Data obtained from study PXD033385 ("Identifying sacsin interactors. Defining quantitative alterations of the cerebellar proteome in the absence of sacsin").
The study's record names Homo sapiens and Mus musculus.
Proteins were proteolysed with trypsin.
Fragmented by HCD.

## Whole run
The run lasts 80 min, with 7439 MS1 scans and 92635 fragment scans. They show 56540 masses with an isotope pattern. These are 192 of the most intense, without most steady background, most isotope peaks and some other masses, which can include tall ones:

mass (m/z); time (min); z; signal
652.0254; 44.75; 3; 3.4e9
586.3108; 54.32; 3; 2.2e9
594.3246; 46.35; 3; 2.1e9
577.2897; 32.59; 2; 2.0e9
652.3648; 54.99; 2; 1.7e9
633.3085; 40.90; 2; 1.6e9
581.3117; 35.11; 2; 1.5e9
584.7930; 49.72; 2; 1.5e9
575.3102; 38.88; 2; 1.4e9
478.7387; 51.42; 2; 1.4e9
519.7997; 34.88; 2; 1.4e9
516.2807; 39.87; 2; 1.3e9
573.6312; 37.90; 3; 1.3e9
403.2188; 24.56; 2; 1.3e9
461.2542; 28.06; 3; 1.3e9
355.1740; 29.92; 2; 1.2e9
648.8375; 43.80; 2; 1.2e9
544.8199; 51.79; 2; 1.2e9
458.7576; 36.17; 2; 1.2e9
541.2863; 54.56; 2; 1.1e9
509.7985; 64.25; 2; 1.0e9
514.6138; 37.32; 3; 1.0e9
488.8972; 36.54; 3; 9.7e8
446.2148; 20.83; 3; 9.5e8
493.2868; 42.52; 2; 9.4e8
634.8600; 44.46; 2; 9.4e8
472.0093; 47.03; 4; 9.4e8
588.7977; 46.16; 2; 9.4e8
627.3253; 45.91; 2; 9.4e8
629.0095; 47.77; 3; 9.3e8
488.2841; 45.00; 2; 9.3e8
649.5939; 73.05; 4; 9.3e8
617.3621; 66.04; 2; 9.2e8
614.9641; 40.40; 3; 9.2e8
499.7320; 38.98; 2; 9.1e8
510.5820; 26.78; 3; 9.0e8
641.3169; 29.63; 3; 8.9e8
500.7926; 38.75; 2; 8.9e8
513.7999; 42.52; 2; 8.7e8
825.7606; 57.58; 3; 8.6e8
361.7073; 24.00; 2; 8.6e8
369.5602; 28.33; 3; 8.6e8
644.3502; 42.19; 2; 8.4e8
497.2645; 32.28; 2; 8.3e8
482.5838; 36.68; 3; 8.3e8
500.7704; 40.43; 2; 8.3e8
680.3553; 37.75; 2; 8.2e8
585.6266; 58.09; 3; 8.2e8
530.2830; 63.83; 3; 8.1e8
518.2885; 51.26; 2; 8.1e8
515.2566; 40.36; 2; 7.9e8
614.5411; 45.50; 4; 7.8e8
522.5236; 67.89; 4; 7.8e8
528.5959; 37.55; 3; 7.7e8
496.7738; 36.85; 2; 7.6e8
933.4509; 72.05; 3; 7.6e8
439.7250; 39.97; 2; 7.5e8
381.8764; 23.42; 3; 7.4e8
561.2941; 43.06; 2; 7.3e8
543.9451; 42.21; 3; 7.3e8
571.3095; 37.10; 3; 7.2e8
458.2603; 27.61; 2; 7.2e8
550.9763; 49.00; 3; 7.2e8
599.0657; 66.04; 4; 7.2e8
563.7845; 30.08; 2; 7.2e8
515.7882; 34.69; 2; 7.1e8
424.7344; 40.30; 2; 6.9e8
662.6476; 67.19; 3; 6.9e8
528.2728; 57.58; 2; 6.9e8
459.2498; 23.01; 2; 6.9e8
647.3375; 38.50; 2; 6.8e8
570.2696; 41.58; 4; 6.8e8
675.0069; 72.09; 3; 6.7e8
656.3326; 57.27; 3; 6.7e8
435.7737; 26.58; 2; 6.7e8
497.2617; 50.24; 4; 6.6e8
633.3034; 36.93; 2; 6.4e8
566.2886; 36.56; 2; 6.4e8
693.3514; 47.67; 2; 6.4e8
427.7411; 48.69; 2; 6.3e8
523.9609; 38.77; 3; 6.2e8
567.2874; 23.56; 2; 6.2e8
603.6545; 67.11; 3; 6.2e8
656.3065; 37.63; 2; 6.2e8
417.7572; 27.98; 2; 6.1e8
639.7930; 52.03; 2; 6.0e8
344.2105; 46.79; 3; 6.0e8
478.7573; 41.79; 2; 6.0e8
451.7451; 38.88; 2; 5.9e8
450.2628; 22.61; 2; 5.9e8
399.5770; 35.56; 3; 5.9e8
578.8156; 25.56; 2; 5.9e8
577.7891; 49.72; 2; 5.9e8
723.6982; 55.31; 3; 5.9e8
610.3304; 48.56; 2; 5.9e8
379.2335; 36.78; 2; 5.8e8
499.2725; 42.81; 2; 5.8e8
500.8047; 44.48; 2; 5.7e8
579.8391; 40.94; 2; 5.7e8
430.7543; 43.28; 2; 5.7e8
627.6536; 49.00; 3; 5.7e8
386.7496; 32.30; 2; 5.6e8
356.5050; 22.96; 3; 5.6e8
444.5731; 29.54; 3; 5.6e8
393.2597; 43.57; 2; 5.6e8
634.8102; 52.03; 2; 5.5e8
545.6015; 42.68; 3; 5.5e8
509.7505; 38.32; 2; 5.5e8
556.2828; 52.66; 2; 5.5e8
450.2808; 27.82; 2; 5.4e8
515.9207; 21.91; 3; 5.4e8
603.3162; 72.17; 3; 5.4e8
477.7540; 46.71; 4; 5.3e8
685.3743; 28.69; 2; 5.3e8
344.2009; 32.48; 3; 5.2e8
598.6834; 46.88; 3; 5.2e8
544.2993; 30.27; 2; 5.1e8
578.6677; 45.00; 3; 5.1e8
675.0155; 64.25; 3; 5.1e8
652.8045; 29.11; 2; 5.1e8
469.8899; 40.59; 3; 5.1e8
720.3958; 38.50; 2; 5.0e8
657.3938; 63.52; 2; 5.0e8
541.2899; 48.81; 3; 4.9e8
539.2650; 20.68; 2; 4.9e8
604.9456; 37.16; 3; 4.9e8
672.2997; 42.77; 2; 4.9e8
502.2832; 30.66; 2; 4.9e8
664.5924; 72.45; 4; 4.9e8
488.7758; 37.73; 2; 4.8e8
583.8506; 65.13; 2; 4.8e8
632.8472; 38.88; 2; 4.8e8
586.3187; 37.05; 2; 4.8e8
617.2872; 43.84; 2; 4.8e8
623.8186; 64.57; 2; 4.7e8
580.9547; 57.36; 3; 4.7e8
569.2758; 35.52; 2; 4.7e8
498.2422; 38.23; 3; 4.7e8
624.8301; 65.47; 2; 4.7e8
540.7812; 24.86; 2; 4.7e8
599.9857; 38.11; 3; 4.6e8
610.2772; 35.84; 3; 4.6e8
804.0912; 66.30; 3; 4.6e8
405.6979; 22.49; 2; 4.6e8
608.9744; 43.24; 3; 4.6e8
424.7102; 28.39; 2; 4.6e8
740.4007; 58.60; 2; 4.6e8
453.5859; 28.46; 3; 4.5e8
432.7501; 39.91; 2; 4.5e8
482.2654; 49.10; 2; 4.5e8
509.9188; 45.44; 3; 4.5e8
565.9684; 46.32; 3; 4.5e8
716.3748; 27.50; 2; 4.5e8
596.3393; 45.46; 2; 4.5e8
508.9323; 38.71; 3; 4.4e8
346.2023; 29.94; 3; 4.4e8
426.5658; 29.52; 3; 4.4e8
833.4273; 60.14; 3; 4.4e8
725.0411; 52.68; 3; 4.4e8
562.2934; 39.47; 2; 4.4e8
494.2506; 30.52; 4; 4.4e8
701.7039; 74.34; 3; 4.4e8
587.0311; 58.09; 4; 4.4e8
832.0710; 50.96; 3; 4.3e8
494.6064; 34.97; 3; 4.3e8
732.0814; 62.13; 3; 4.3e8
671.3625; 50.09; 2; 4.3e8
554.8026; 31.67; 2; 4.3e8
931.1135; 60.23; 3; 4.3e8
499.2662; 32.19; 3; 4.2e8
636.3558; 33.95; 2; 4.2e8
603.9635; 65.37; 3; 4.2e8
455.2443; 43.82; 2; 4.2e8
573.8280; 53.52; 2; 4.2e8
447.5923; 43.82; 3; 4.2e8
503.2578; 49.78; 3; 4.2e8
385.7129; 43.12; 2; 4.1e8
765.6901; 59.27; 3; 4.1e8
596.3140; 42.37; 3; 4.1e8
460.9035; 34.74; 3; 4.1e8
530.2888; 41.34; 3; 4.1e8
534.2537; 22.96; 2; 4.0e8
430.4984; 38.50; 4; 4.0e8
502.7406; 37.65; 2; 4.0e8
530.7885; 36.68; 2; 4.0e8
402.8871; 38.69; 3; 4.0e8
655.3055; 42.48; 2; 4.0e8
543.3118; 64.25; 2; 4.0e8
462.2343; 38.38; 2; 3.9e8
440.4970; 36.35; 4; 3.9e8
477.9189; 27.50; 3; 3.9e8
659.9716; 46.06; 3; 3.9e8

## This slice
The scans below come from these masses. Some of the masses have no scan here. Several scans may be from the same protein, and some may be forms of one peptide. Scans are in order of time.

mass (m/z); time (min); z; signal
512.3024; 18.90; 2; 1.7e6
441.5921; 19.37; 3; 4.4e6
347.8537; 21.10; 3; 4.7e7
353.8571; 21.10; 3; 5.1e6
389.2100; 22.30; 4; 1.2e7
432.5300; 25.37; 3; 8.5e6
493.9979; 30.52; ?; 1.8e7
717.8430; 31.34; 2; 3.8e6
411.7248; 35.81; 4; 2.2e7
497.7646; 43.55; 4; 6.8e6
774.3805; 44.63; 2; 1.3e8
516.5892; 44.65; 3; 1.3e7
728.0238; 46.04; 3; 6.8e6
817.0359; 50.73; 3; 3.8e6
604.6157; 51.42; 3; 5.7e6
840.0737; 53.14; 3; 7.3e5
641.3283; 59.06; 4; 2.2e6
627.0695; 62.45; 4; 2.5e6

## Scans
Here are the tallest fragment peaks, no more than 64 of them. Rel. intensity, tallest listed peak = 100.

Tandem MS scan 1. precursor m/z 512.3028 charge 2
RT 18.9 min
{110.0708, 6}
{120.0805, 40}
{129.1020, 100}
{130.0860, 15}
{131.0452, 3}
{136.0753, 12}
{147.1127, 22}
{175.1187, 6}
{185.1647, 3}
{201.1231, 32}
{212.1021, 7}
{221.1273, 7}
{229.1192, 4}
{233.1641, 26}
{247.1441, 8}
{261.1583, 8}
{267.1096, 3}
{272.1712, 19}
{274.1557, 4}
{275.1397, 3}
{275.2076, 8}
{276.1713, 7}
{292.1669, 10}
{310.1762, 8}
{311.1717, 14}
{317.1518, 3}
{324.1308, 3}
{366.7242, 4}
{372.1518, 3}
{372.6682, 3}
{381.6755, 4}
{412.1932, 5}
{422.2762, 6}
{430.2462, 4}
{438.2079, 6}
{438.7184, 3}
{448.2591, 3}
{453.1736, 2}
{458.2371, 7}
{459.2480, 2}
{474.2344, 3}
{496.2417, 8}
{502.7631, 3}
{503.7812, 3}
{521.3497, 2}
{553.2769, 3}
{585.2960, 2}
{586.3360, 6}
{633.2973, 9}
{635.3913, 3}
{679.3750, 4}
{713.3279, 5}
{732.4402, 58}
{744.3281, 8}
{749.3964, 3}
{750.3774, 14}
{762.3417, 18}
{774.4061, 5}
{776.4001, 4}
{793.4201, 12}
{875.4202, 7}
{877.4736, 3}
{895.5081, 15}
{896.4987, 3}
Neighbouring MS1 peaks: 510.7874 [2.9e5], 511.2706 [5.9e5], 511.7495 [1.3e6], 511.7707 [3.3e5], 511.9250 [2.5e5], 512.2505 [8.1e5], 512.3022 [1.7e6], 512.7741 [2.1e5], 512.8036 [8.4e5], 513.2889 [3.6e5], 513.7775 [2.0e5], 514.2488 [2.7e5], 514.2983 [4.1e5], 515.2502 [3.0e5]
Sequence: KYPNVFKK
Probability: 99%
Other possibilities: none found
Protein: S-adenosylhomocysteine hydrolase-like protein 1 (Ahcyl1, Q80SW1)
Fragment matches: 120.0805 F immonium; 129.1020 y1-H2O; 130.0860 y1-NH3; 136.0753 Y immonium; 147.1127 y1; 274.1557 b2-H2O; 275.1397 b2-NH3; 275.2076 y2; 292.1669 b2; 311.1717 PNV internal; 366.7242 y6++; 422.2762 y3; 430.2462 b7-H2O++; 448.2591 y7++; 458.2371 PNVF internal; 474.2344 YPNV internal; 503.7812 precursor-NH3++; 521.3497 y4; 585.2960 b5-NH3; 586.3360 PNVFK internal; 635.3913 y5; 732.4402 y6; 749.3964 b6; 895.5081 y7
Probable co-eluting peptide: FLEHGEYK (2+, m/z 511.75): 261.1583 b2; 310.1762 y2; 496.2417 y4; 633.2973 y5; 713.3279 b6; 762.3417 y6

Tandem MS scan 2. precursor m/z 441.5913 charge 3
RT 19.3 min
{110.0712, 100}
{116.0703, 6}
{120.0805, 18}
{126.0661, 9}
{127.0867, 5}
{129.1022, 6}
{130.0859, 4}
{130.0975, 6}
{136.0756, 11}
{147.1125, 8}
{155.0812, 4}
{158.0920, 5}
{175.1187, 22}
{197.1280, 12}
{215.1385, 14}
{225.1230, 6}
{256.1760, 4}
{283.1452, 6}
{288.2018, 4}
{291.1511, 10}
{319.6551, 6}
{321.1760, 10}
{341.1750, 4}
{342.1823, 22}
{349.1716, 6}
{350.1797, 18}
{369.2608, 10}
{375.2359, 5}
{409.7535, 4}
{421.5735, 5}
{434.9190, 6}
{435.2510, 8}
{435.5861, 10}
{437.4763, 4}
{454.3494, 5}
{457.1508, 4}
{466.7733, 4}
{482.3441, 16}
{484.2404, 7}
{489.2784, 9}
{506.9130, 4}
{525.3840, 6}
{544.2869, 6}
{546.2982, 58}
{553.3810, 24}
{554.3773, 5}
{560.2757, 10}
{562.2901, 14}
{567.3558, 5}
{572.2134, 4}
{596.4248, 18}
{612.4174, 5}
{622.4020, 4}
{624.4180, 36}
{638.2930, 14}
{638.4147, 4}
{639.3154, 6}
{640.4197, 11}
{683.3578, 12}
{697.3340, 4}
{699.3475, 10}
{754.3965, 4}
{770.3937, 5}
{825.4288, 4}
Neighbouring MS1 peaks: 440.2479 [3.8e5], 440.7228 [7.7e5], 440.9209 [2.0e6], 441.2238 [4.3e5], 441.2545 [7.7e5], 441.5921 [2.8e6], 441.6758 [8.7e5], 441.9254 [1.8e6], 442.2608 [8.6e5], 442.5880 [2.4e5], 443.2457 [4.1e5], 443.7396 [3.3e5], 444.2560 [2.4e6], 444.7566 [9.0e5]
Sequence: RVLIAAH[Oxidation]GNSLR
Probability: 75%
Other possibilities: none found
Protein: Phosphoglycerate mutase 1 (Pgam1, Q9DBJ1) (or a close relative), if the peptide is right
Fragment matches: 110.0712 H immonium; 120.0805 b2-NH3++; 158.0920 y1-NH3; 175.1187 y1; 256.1760 b2; 288.2018 y2; 341.1750 y6-H2O++; 350.1797 y6++; 369.2608 b3; 375.2359 y3; 435.5861 precursor-H2O+++; 454.3494 a4; 482.3441 b4; 489.2784 y4; 525.3840 a5; 546.2982 y5; 553.3810 b5; 596.4248 a6; 624.4180 b6; 699.3475 y6; 770.3937 y7

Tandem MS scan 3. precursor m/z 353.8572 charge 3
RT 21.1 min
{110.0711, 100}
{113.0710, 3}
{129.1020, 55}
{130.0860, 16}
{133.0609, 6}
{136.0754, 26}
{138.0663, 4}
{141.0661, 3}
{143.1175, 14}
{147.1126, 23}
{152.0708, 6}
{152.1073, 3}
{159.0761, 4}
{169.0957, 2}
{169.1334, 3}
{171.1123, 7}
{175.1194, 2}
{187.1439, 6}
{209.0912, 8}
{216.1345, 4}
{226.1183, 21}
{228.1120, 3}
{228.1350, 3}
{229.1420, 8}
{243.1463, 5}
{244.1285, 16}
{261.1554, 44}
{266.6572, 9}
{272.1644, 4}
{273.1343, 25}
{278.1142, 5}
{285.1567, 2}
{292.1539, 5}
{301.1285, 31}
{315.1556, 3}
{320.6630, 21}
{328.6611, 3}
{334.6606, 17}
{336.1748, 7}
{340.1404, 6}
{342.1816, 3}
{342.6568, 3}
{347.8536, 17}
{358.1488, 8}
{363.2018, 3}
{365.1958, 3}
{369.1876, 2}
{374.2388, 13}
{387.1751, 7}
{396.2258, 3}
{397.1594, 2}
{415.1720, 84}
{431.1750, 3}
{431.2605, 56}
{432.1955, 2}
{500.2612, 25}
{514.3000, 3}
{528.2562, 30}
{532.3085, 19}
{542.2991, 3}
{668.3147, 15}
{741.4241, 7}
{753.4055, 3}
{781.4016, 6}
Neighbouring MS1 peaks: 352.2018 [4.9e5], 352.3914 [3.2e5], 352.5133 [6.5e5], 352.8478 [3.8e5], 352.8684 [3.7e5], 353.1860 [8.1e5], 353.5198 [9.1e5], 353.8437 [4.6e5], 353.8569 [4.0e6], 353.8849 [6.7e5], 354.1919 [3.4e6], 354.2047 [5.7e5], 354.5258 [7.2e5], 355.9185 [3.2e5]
Sequence: HYGGLTGLNK
Probability: 99%
Other possibilities: none found
Protein: Phosphoglycerate mutase 1 (Pgam1, Q9DBJ1) (or a close relative)
Fragment matches: 110.0711 H immonium; 129.1020 y1-H2O; 130.0860 y1-NH3; 136.0754 Y immonium; 141.0661 TG-H2O internal; 143.1175 GL-CO internal; 147.1126 y1; 159.0761 TG internal; 171.1123 GL internal; 216.1345 y4++; 228.1350 LN internal; 243.1463 y2-H2O; 244.1285 y2-NH3; 261.1554 y2; 266.6572 y5++; 273.1343 a2; 278.1142 YGG internal; 285.1567 GLN internal; 301.1285 b2; 315.1556 b6++; 334.6606 b7-H2O++; 340.1404 b3-H2O; 347.8536 precursor-H2O+++; 358.1488 b3; 374.2388 y3; 387.1751 a4; 397.1594 b4-H2O; 415.1720 b4; 431.2605 y4; 500.2612 a5; 514.3000 y5-H2O; 528.2562 b5; 532.3085 y5; 668.3147 b7-H2O; 741.4241 y8-H2O; 781.4016 b8-H2O

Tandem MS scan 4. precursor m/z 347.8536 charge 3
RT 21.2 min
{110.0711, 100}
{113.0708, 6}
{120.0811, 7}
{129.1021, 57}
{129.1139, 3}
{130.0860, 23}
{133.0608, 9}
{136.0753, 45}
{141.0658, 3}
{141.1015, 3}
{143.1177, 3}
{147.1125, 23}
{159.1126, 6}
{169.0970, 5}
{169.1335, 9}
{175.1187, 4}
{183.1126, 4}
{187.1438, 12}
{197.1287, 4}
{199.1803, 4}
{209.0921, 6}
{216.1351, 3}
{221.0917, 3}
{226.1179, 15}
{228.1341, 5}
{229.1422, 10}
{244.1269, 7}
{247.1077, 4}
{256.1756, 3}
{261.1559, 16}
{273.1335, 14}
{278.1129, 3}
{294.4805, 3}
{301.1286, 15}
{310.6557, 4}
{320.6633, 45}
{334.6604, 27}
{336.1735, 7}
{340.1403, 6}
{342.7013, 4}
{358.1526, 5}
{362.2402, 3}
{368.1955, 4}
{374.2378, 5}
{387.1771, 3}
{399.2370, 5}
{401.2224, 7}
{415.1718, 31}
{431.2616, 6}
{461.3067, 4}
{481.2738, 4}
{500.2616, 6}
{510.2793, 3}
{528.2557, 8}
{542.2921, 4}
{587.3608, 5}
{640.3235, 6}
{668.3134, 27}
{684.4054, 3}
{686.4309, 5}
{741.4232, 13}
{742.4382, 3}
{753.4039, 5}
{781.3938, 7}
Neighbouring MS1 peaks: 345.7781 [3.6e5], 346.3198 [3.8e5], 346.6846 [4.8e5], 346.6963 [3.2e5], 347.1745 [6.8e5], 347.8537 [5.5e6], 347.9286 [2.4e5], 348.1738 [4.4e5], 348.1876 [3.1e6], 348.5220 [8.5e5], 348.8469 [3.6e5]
Relative to scan 3, this peptide measures about 18.01 Da lighter. The peaks in common include scan 3's b3, b4, b5, y1, y2, y3, y4 and y4++.
Sequence: HYGGLT[Dehydrated]GLNK
Probability: 90%
Other possibilities: none found
Protein: Phosphoglycerate mutase 1 (Pgam1, Q9DBJ1) (or a close relative)
Fragment matches: 110.0711 H immonium; 113.0708 T[Dehydrated]G-CO internal; 129.1021 y1-H2O; 130.0860 y1-NH3; 136.0753 Y immonium; 141.0658 T[Dehydrated]G internal; 147.1125 y1; 169.1335 LT[Dehydrated]-CO internal; 197.1287 LT[Dehydrated] internal; 216.1351 y4++; 221.0917 YG internal; 228.1341 LN internal; 244.1269 y2-NH3; 261.1559 y2; 273.1335 a2; 278.1129 YGG internal; 301.1286 b2; 334.6604 b7++; 340.1403 b3-H2O; 342.7013 y7++; 358.1526 b3; 374.2378 y3; 387.1771 a4; 415.1718 b4; 431.2616 y4; 500.2616 a5; 528.2557 b5; 640.3235 a7; 668.3134 b7; 684.4054 y7; 741.4232 y8; 753.4039 a8; 781.3938 b8

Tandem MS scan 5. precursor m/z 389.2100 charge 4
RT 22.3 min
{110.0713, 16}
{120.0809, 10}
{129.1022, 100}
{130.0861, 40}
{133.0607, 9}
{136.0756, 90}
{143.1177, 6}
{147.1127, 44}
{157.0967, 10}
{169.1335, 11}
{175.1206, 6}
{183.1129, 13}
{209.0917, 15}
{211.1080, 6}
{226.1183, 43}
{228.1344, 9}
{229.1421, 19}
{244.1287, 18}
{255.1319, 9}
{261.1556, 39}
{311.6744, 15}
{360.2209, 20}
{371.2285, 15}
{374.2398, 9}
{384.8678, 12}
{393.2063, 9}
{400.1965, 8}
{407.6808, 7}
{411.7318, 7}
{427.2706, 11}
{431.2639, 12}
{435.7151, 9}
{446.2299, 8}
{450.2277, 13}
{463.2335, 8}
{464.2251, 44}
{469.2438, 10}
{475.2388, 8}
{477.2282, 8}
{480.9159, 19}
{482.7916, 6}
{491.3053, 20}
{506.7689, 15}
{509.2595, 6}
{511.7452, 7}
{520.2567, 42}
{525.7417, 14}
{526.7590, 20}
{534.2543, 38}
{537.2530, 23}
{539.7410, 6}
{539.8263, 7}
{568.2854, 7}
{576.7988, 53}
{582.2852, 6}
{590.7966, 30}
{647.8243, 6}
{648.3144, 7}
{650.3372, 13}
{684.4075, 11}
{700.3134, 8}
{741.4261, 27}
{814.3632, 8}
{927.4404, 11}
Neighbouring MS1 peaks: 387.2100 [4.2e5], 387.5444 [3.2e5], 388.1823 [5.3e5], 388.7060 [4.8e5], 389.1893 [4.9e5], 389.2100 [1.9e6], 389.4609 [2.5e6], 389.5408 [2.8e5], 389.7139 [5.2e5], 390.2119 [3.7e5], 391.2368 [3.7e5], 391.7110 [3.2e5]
Against scan 4, this peptide measures about 512.27 Da heavier. Shared peaks include scan 4's y1, y2, y3, y4, y7 and y8. Shifted by that mass, divided by the ion's charge: scan 4's b4 to 927.4404 (b8 here), b7++ to 590.7966 (b11++ here).
Sequence: LNERHYGGLT[Dehydrated]GLNK
Probability: 90%
Other possibilities: none found
Protein: Phosphoglycerate mutase 1 (Pgam1, Q9DBJ1) (or a close relative)
Fragment matches: 110.0713 H immonium; 129.1022 y1-H2O; 130.0861 y1-NH3; 136.0756 Y immonium; 147.1127 y1; 211.1080 b2-NH3; 228.1344 b2; 244.1287 y2-NH3; 261.1556 y2; 374.2398 y3; 400.1965 NER internal; 431.2639 y4; 435.7151 b7++; 464.2251 b8++; 480.9159 y13+++; 537.2530 NERH internal; 582.2852 b11-NH3++; 590.7966 b11++; 650.3372 b5; 684.4075 y7; 741.4261 y8; 927.4404 b8

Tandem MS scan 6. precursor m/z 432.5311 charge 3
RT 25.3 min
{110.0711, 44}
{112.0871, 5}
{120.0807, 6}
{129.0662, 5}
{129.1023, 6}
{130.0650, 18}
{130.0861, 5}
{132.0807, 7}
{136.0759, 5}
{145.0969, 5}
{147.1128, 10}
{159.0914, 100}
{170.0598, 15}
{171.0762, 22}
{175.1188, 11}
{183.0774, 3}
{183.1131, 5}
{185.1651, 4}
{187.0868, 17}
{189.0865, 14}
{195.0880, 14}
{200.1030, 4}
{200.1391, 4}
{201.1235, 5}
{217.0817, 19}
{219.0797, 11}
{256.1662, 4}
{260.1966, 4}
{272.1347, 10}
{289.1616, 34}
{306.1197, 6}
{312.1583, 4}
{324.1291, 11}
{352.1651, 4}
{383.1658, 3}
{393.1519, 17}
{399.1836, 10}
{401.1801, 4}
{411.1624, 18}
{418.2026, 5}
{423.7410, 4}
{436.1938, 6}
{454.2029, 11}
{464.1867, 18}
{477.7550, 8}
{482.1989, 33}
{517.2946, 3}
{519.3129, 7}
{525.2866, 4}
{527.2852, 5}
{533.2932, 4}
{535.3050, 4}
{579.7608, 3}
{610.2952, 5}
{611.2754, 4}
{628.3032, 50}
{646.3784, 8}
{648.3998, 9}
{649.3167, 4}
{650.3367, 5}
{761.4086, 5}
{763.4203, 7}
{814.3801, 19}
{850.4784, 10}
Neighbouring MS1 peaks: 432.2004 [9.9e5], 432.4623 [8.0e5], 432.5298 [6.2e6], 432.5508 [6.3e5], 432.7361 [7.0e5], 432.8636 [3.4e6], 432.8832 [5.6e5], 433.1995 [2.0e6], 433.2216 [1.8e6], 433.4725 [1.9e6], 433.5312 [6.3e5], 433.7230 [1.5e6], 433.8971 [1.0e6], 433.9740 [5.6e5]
Sequence: unknown

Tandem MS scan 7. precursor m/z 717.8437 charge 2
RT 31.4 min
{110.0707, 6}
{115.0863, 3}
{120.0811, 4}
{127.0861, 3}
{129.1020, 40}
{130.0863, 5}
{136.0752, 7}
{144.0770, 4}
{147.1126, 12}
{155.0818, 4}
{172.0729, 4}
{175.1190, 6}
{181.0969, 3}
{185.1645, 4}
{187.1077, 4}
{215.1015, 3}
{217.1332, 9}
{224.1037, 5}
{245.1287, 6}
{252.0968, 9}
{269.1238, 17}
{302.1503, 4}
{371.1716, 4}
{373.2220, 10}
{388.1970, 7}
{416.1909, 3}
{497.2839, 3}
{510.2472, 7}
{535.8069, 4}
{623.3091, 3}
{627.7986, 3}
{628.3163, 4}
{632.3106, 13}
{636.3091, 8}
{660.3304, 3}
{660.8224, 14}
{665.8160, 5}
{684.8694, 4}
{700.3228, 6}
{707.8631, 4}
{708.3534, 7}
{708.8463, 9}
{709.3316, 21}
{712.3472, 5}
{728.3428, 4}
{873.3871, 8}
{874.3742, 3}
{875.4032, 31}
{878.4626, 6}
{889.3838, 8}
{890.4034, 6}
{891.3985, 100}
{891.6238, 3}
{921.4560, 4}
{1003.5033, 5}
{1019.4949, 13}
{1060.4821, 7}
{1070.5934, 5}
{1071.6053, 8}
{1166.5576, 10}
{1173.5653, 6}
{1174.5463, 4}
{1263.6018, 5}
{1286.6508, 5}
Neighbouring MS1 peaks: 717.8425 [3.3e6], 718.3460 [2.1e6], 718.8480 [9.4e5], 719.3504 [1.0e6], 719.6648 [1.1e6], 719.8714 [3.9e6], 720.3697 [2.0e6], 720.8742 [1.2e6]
Sequence: NGPFKP[Oxidation]NYYRY
Probability: 70%
Other possibilities: none found
Protein: S-adenosylhomocysteine hydrolase-like protein 1 (Ahcyl1, Q80SW1) (or a close relative), if the peptide is right
Fragment matches: 120.0811 F immonium; 127.0861 GP-CO internal; 136.0752 Y immonium; 144.0770 a2; 155.0818 GP internal; 172.0729 b2; 217.1332 PF-CO internal; 245.1287 PF internal; 252.0968 b3-NH3; 269.1238 b3; 302.1503 GPF internal; 373.2220 PFK internal; 388.1970 a4; 416.1909 b4; 510.2472 y7++; 632.3106 y9++; 660.8224 y10++; 708.8463 precursor-H2O++; 709.3316 precursor-NH3++; 874.3742 y6-NH3; 891.3985 y6; 1019.4949 y7; 1166.5576 y8; 1263.6018 y9

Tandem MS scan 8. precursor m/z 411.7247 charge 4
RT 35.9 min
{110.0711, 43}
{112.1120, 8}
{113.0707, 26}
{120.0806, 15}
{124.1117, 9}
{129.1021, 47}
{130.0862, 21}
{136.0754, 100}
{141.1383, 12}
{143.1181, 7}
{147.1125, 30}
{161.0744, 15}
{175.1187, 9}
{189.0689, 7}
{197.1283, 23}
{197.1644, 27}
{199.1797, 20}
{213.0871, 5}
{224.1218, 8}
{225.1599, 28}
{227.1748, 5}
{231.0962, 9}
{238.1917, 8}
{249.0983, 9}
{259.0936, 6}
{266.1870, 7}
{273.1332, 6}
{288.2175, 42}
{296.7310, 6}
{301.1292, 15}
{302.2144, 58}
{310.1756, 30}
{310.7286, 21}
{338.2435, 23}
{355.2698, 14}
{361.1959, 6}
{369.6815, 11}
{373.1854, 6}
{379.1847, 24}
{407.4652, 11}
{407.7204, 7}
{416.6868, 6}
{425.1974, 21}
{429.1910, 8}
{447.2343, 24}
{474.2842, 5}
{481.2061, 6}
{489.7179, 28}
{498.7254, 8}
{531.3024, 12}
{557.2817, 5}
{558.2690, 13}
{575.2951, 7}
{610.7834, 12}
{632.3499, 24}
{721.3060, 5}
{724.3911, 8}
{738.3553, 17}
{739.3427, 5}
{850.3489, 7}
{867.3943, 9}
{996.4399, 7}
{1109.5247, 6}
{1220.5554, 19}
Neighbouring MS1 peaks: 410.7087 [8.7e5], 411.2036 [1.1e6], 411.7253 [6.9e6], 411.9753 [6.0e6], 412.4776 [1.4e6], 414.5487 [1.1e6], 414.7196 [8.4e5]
Sequence: KIIPT[Dehydrated]LEEYQHYK
Probability: 85%
Other possibilities: none found
Protein: a variant or close relative of Heterogeneous nuclear ribonucleoprotein K (Hnrnpk, P61979)
Fragment matches: 110.0711 H immonium; 129.1021 y1-H2O; 130.0862 y1-NH3; 136.0754 Y immonium; 147.1125 y1; 197.1283 T[Dehydrated]L internal; 199.1797 II-CO internal; 224.1218 y3++; 225.1599 b2-NH3; 227.1748 II internal; 231.0962 EE-CO internal; 259.0936 EE internal; 273.1332 HY-CO internal; 301.1292 HY internal; 310.1756 y2; 338.2435 b3-NH3; 355.2698 b3; 369.6815 y5++; 407.4652 precursor-NH3++++; 425.1974 y6-H2O++; 447.2343 y3; 489.7179 y7-H2O++; 498.7254 y7++; 557.2817 y4-H2O; 558.2690 y4-NH3; 575.2951 y4; 738.3553 y5; 867.3943 y6; 996.4399 y7; 1109.5247 y8

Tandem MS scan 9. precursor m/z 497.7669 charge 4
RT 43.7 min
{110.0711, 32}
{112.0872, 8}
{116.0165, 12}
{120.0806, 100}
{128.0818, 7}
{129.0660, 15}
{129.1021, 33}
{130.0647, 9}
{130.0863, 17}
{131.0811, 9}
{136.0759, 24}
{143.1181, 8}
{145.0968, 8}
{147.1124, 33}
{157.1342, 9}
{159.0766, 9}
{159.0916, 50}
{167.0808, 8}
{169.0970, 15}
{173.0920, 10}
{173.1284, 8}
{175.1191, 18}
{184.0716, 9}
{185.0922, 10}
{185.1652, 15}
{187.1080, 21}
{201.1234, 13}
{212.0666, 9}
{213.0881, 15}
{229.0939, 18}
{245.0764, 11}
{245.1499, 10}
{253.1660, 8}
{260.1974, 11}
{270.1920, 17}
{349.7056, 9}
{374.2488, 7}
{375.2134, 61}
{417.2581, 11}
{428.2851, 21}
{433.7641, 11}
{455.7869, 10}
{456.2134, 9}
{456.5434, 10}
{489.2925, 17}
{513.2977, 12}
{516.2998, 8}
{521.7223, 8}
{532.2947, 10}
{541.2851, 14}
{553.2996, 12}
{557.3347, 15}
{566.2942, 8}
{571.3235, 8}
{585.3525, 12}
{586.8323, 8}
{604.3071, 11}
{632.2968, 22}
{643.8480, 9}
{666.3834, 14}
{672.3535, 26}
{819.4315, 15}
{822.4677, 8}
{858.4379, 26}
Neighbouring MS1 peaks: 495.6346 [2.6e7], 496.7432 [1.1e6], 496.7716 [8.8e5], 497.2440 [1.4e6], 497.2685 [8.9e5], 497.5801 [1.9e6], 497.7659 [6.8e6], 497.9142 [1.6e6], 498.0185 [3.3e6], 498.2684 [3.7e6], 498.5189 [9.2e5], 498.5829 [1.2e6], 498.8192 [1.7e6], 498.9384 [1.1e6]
Sequence: RALETMNFDVINGRPVR
Probability: 90%
Other possibilities: none found
Protein: a variant or close relative of Polyadenylate-binding protein 1 (Pabpc1, P29341)
Fragment matches: 112.0872 R-NH3 immonium; 120.0806 F immonium; 175.1191 y1; 349.7056 y6++; 455.7869 y8++; 513.2977 y9++; 553.2996 b5-H2O; 571.3235 b5; 586.8323 y10++; 643.8480 y11++
Probable co-eluting peptide: RAFPC[Carbamidomethyl]WDEPAIK (3+, m/z 497.25): 147.1124 y1; 260.1974 y2; 375.2134 b3; 428.2851 y4; 557.3347 y5; 632.2968 b5; 672.3535 y6; 858.4379 y7

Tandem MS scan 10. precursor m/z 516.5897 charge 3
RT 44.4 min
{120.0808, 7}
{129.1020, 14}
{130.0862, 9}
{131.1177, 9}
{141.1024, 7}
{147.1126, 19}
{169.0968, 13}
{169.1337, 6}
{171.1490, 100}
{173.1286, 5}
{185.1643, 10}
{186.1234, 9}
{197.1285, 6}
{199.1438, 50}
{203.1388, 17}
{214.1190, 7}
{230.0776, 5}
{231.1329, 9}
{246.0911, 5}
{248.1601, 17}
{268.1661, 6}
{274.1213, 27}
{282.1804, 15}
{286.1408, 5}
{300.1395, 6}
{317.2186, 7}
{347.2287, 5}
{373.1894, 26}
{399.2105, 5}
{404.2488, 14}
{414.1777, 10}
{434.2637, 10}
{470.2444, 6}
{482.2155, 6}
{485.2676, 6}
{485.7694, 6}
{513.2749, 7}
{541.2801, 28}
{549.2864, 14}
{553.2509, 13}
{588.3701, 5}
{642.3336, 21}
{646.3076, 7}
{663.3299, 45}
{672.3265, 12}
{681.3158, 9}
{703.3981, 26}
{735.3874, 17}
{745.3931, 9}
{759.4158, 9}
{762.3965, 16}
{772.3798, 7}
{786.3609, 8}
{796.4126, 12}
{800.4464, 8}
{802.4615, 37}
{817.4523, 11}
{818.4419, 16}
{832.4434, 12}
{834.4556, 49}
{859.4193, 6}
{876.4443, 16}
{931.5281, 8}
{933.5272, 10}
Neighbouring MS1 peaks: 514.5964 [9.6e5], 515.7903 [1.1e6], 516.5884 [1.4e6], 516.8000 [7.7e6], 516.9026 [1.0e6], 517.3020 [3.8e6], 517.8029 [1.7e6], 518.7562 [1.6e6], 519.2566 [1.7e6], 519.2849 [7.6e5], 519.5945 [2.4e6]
Sequence: LC[Carbamidomethyl]VPAMNVNDSVTK
Probability: 99%
Other possibilities: none found
Protein: S-adenosylhomocysteine hydrolase-like protein 1 (Ahcyl1, Q80SW1) (or a close relative)
Fragment matches: 129.1020 y1-H2O; 130.0862 y1-NH3; 147.1126 y1; 231.1329 y2-NH3; 248.1601 y2; 268.1661 VPA internal; 274.1213 b2; 300.1395 PAM internal; 347.2287 y3; 373.1894 b3; 414.1777 PAMN internal; 434.2637 y4; 470.2444 b4; 541.2801 b5; 549.2864 y5; 646.3076 y6-NH3; 663.3299 y6; 672.3265 b6; 762.3965 y7; 786.3609 b7; 859.4193 y8-NH3; 876.4443 y8

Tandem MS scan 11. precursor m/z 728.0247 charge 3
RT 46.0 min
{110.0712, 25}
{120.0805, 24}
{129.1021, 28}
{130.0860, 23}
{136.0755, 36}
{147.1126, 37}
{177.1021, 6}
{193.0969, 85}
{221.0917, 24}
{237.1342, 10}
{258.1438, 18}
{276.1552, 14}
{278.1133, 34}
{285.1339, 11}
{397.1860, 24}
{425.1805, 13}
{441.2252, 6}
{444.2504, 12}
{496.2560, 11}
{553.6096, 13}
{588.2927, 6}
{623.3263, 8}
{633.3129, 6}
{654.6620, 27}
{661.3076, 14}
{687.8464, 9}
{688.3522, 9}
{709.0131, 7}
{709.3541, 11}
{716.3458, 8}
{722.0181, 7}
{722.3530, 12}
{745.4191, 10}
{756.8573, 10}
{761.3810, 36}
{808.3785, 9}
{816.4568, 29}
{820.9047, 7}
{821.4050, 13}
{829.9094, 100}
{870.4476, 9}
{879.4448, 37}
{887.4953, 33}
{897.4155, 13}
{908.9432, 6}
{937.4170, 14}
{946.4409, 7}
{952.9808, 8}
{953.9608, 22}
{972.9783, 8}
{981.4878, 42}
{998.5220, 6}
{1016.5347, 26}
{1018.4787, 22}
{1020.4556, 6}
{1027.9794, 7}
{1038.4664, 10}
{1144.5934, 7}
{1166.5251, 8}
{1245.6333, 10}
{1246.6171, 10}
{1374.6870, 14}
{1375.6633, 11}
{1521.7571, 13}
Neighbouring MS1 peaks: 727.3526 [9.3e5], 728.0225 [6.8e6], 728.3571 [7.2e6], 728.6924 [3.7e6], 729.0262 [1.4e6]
Sequence: GYGFVHFETQEAAERAIEK
Probability: 99%
Other possibilities: none found
Protein: Polyadenylate-binding protein 1 (Pabpc1, P29341)
Fragment matches: 110.0712 H immonium; 120.0805 F immonium; 129.1021 y1-H2O; 130.0860 y1-NH3; 136.0755 Y immonium; 147.1126 y1; 193.0969 a2; 221.0917 b2; 237.1342 VH internal; 258.1438 y2-H2O; 276.1552 y2; 278.1133 b3; 285.1339 HF internal; 397.1860 a4; 425.1805 b4; 441.2252 GFVH internal; 444.2504 y8++; 623.3263 y11++; 633.3129 a6; 654.6620 y17+++; 661.3076 b6; 687.8464 y12++; 688.3522 y12++ isotope; 709.0131 y18+++; 709.3541 y18+++ isotope; 722.0181 precursor-H2O+++; 722.3530 precursor-NH3+++; 745.4191 y6; 761.3810 y13++; 808.3785 b7; 816.4568 y7; 820.9047 y14-H2O++; 821.4050 y14-H2O++ isotope; 829.9094 y14++; 879.4448 y15++; 887.4953 y8; 897.4155 b16++; 937.4170 b8; 952.9808 y16++; 953.9608 b17++; 972.9783 y17-NH3++; 981.4878 y17++; 998.5220 y9-H2O; 1016.5347 y9; 1018.4787 b18++; 1020.4556 b9-H2O; 1038.4664 b9; 1144.5934 y10; 1166.5251 b10; 1245.6333 y11; 1374.6870 y12; 1521.7571 y13

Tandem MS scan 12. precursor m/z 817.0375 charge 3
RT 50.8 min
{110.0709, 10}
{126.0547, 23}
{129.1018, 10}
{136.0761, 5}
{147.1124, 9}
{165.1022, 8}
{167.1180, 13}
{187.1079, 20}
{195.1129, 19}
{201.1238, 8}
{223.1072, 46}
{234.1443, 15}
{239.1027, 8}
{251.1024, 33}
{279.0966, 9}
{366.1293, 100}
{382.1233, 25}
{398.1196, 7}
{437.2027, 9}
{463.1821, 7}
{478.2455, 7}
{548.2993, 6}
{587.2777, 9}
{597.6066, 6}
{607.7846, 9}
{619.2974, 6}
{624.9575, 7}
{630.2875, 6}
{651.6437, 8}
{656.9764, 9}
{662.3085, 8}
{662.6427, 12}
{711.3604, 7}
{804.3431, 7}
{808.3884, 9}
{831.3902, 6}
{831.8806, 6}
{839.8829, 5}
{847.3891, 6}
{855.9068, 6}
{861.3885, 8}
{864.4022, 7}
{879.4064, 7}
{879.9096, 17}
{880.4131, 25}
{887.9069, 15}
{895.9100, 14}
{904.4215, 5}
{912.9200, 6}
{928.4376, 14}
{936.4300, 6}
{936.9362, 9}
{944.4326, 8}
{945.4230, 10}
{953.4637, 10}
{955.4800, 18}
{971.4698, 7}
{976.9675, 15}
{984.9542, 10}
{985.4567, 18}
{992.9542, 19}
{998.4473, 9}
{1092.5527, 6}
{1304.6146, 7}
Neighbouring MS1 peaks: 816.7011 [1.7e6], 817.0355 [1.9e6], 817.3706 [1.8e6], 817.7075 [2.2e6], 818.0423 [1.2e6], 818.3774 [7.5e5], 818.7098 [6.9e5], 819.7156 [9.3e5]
Sequence: SYDVPPPP[Oxidation]M[Oxidation]EPDHPFYSNISK
Probability: 20%
Other possibilities: SYDVPP[Oxidation]PPM[Oxidation]EPDHPFYSNISK (10%); SYDVP[Oxidation]PPPM[Oxidation]EPDHPFYSNISK (10%); SYDVPP[Oxidation]P[Oxidation]PMEPDHPFYSNISK (5%)
These differ only in where the modification sits.
Protein: Phosphoglycerate mutase 1 (Pgam1, Q9DBJ1) (or a close relative), if the peptide is right
Fragment matches under the best match: 110.0709 H immonium; 129.1018 y1-H2O; 136.0761 Y immonium; 147.1124 y1; 167.1180 PP-CO internal; 195.1129 PP internal; 201.1238 IS internal; 223.1072 a2; 234.1443 y2; 251.1024 b2; 279.0966 YD internal; 366.1293 b3; 478.2455 y8++; 548.2993 y5; 711.3604 y6; 847.3891 y14++; 895.9100 y15++; 944.4326 y16++; 955.4800 y8; 992.9542 y17++; 998.4473 b9-H2O; 1092.5527 y9; 1304.6146 y11

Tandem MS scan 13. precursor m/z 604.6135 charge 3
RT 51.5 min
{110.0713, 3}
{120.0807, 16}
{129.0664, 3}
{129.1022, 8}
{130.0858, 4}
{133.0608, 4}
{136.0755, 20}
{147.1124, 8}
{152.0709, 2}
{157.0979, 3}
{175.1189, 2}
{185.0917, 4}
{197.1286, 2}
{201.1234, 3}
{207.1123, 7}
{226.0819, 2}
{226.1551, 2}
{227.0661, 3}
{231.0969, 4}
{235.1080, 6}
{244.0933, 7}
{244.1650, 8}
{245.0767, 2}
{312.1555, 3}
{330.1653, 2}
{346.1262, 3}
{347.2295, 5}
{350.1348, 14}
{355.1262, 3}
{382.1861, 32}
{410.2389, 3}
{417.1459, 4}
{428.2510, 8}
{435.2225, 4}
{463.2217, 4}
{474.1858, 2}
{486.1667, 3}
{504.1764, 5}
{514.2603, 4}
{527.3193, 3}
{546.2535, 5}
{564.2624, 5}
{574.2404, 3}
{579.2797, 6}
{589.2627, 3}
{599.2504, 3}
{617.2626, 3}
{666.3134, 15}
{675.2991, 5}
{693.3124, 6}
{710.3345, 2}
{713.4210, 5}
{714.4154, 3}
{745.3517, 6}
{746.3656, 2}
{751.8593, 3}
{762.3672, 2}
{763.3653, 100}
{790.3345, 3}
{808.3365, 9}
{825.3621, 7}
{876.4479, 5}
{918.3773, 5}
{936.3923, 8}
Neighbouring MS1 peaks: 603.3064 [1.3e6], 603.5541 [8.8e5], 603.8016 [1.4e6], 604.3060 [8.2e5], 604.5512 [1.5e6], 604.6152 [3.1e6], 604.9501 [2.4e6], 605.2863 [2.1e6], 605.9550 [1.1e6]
Sequence: YADLTEDQLPSCESLK
Probability: 99%
Other possibilities: none found
Protein: Phosphoglycerate mutase 1 (Pgam1, Q9DBJ1)
Fragment matches: 129.1022 y1-H2O; 130.0858 y1-NH3; 136.0755 Y immonium; 147.1124 y1; 157.0979 PS-CO internal; 185.0917 PS internal; 201.1234 SL internal; 207.1123 a2; 227.0661 ED-H2O internal; 231.0969 TE internal; 235.1080 b2; 244.0933 DQ internal; 245.0767 ED internal; 312.1555 DLT-H2O internal; 330.1653 DLT internal; 346.1262 TED internal; 347.2295 y3; 350.1348 b3; 382.1861 y7++; 417.1459 PSCE internal; 435.2225 a4; 463.2217 b4; 474.1858 TEDQ internal; 504.1764 PSCES internal; 546.2535 b5-H2O; 564.2624 b5; 579.2797 y5; 617.2626 PSCESL internal; 666.3134 y6; 675.2991 b6-H2O; 693.3124 b6; 745.3517 y7-H2O; 763.3653 y7; 790.3345 b7-H2O; 808.3365 b7; 876.4479 y8; 918.3773 b8-H2O; 936.3923 b8

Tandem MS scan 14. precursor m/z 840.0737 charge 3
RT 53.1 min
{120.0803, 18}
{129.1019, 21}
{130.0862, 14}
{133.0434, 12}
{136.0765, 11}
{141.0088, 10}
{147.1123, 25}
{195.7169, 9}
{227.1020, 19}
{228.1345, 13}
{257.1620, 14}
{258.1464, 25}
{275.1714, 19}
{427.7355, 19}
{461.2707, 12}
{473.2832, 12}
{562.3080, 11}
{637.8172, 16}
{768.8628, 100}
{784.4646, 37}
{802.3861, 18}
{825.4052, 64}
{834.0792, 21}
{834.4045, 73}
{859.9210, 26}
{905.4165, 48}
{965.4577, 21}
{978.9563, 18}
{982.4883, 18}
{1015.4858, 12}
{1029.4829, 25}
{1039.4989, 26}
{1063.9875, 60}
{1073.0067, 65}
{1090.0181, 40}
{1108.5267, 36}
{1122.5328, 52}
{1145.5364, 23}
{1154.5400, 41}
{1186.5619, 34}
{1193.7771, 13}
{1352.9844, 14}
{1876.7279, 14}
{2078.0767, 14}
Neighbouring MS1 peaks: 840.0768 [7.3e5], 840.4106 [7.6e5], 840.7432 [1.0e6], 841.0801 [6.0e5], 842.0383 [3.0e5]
Sequence: RGGQALRDAGYEFDIC[Carbamidomethyl]FTSVQK
Probability: 85%
Other possibilities: none found
Protein: Phosphoglycerate mutase 1 (Pgam1, Q9DBJ1)
Fragment matches: 120.0803 F immonium; 129.1019 y1-H2O; 130.0862 y1-NH3; 133.0434 C(cam) immonium; 136.0765 Y immonium; 147.1123 y1; 228.1345 VQ internal; 257.1620 y2-H2O; 258.1464 y2-NH3; 275.1714 y2; 427.7355 b8++; 461.2707 y4; 637.8172 b12++; 768.8628 b14++; 825.4052 b15++; 834.0792 precursor-H2O+++; 834.4045 precursor-NH3+++; 905.4165 b16++; 978.9563 b17++; 982.4883 y8; 1029.4829 b18++; 1063.9875 b19-H2O++; 1073.0067 b19++; 1122.5328 b20++; 1186.5619 b21++

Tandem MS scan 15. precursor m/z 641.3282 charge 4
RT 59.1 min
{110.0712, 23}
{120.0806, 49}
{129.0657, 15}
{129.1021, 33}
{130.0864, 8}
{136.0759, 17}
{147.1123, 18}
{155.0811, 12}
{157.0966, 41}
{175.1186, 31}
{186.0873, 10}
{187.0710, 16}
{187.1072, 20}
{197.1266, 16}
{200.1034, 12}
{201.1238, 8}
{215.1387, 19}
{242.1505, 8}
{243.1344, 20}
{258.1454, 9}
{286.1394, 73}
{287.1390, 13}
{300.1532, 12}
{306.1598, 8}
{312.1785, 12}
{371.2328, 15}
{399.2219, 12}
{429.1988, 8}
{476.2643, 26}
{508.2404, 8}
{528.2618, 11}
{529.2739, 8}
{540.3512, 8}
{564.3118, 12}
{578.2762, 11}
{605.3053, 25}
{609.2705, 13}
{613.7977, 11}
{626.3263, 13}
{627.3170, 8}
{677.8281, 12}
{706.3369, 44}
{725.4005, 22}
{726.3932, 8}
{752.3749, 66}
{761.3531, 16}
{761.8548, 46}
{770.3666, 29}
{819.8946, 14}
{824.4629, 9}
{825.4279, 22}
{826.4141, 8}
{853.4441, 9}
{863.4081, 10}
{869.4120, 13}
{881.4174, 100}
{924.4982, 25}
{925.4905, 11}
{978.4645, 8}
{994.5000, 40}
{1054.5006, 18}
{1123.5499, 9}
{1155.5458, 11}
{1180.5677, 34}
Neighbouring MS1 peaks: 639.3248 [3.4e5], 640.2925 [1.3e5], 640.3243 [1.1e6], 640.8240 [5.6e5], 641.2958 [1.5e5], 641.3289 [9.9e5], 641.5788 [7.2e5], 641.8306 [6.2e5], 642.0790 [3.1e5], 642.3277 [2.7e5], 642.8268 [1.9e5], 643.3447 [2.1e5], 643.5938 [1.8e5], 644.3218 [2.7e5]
Sequence: AGAPPGLFNVVQGGAATGQFLC[Carbamidomethyl]HHR
Probability: 90%
Other possibilities: none found
Protein: 4-trimethylaminobutyraldehyde dehydrogenase (Aldh9a1, Q9JLJ2)
Fragment matches: 110.0712 H immonium; 120.0806 F immonium; 129.0657 b2; 175.1186 y1; 186.0873 GGA internal; 200.1034 b3; 312.1785 y2; 529.2739 PGLFN internal; 564.3118 b7; 578.2762 y9++; 609.2705 y4; 613.7977 y10++; 626.3263 PPGLFN internal; 677.8281 y12++; 706.3369 y13++; 761.3531 y14-H2O++; 761.8548 y14-NH3++; 770.3666 y14++; 819.8946 y15++; 825.4279 b9; 869.4120 y6; 924.4982 b10; 1054.5006 y8; 1155.5458 y9

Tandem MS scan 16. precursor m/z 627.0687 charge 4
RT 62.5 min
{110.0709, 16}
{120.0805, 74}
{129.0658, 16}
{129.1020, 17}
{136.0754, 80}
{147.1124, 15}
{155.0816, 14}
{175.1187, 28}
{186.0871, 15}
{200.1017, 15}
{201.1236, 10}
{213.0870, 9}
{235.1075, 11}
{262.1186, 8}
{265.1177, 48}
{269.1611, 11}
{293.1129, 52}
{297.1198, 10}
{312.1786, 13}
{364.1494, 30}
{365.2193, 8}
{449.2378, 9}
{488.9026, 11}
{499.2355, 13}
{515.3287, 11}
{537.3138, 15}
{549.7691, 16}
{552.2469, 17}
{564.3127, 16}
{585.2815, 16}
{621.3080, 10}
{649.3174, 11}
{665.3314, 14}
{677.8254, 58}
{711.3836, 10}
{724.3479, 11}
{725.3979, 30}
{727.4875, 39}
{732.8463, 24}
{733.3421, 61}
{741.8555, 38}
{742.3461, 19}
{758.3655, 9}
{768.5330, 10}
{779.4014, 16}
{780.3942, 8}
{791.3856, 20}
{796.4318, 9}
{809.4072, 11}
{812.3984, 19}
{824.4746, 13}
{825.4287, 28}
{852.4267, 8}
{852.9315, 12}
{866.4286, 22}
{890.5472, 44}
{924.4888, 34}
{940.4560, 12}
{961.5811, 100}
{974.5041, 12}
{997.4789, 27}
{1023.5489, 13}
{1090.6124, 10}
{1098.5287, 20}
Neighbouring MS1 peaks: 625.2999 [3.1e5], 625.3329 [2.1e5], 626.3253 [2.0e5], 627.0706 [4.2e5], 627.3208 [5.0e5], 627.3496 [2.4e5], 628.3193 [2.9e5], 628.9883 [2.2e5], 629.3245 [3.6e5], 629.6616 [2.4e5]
Relative to scan 15, the neutral mass is about 57.04 Da lighter. Recurring here: scan 15's b2, b3, b7, b9, b10, y1 and y2. Shifted by that mass, divided by the ion's charge: scan 15's y8 to 997.4789, y9 to 1098.5287, y9++ to 549.7691, y10++ to 585.2815, y12++ to 649.3174.
Sequence: AGAPPGLFNVVQGGAATGQFLCHHR
Probability: 99%
Other possibilities: none found
Protein: 4-trimethylaminobutyraldehyde dehydrogenase (Aldh9a1, Q9JLJ2)
Fragment matches: 110.0709 H immonium; 120.0805 F immonium; 129.0658 b2; 155.0816 PG internal; 175.1187 y1; 186.0871 QG internal; 200.1017 b3; 262.1186 FN internal; 312.1786 y2; 365.2193 PPGL internal; 449.2378 y3; 499.2355 y8++; 549.7691 y9++; 552.2469 y4; 564.3127 b7; 585.2815 y10++; 649.3174 y12++; 665.3314 y5; 677.8254 y13++; 711.3836 b8; 732.8463 y14-H2O++; 733.3421 y14-NH3++; 741.8555 y14++; 791.3856 y15++; 812.3984 y6; 825.4287 b9; 924.4888 b10; 940.4560 y7; 997.4789 y8; 1023.5489 b11; 1098.5287 y9

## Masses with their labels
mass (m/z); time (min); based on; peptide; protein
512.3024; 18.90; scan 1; KYPNVFKK; Ahcyl1
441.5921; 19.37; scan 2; RVLIAAH[Oxidation]GNSLR (uncertain); Pgam1 (or a close relative), if the peptide is right
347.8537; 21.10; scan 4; HYGGLT[Dehydrated]GLNK; Pgam1 (or a close relative)
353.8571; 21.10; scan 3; HYGGLTGLNK; Pgam1 (or a close relative)
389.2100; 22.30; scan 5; LNERHYGGLT[Dehydrated]GLNK; Pgam1 (or a close relative)
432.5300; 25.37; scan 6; not assigned; -
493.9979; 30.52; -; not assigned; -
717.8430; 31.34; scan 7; NGPFKP[Oxidation]NYYRY (uncertain); Ahcyl1 (or a close relative), if the peptide is right
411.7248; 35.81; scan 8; KIIPT[Dehydrated]LEEYQHYK; a variant or close relative of Hnrnpk
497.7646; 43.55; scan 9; RALETMNFDVINGRPVR; a variant or close relative of Pabpc1
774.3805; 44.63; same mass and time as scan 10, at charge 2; LC[Carbamidomethyl]VPAMNVNDSVTK; Ahcyl1 (or a close relative)
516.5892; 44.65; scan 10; LC[Carbamidomethyl]VPAMNVNDSVTK; Ahcyl1 (or a close relative)
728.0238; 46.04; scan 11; GYGFVHFETQEAAERAIEK; Pabpc1
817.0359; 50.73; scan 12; SYDVPPPP[Oxidation]M[Oxidation]EPDHPFYSNISK (only a guess); Pgam1 (or a close relative), if the peptide is right
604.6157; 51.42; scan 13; YADLTEDQLPSCESLK; Pgam1
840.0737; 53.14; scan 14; RGGQALRDAGYEFDIC[Carbamidomethyl]FTSVQK; Pgam1
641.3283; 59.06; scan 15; AGAPPGLFNVVQGGAATGQFLC[Carbamidomethyl]HHR; Aldh9a1
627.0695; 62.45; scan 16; AGAPPGLFNVVQGGAATGQFLCHHR; Aldh9a1

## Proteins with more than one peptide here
- Scans 1 and 10: 2 peptides of S-adenosylhomocysteine hydrolase-like protein 1 (Ahcyl1, Q80SW1). These scans cover residues 240-247 and 271-284 of its 530 residues. 1 of the peptides could also come from a close relative. Scan 7 may belong here too.
- Scans 3, 4, 5, 13 and 14: 4 peptides of Phosphoglycerate mutase 1 (Pgam1, Q9DBJ1). These scans cover residues 40-61, 87-100 and 142-157 of its 254 residues. 2 of the peptides could also come from a close relative. Scans 2 and 12 may belong here too.
- Scans 9 and 11: 2 peptides of Polyadenylate-binding protein 1 (Pabpc1, P29341) or of its close relatives.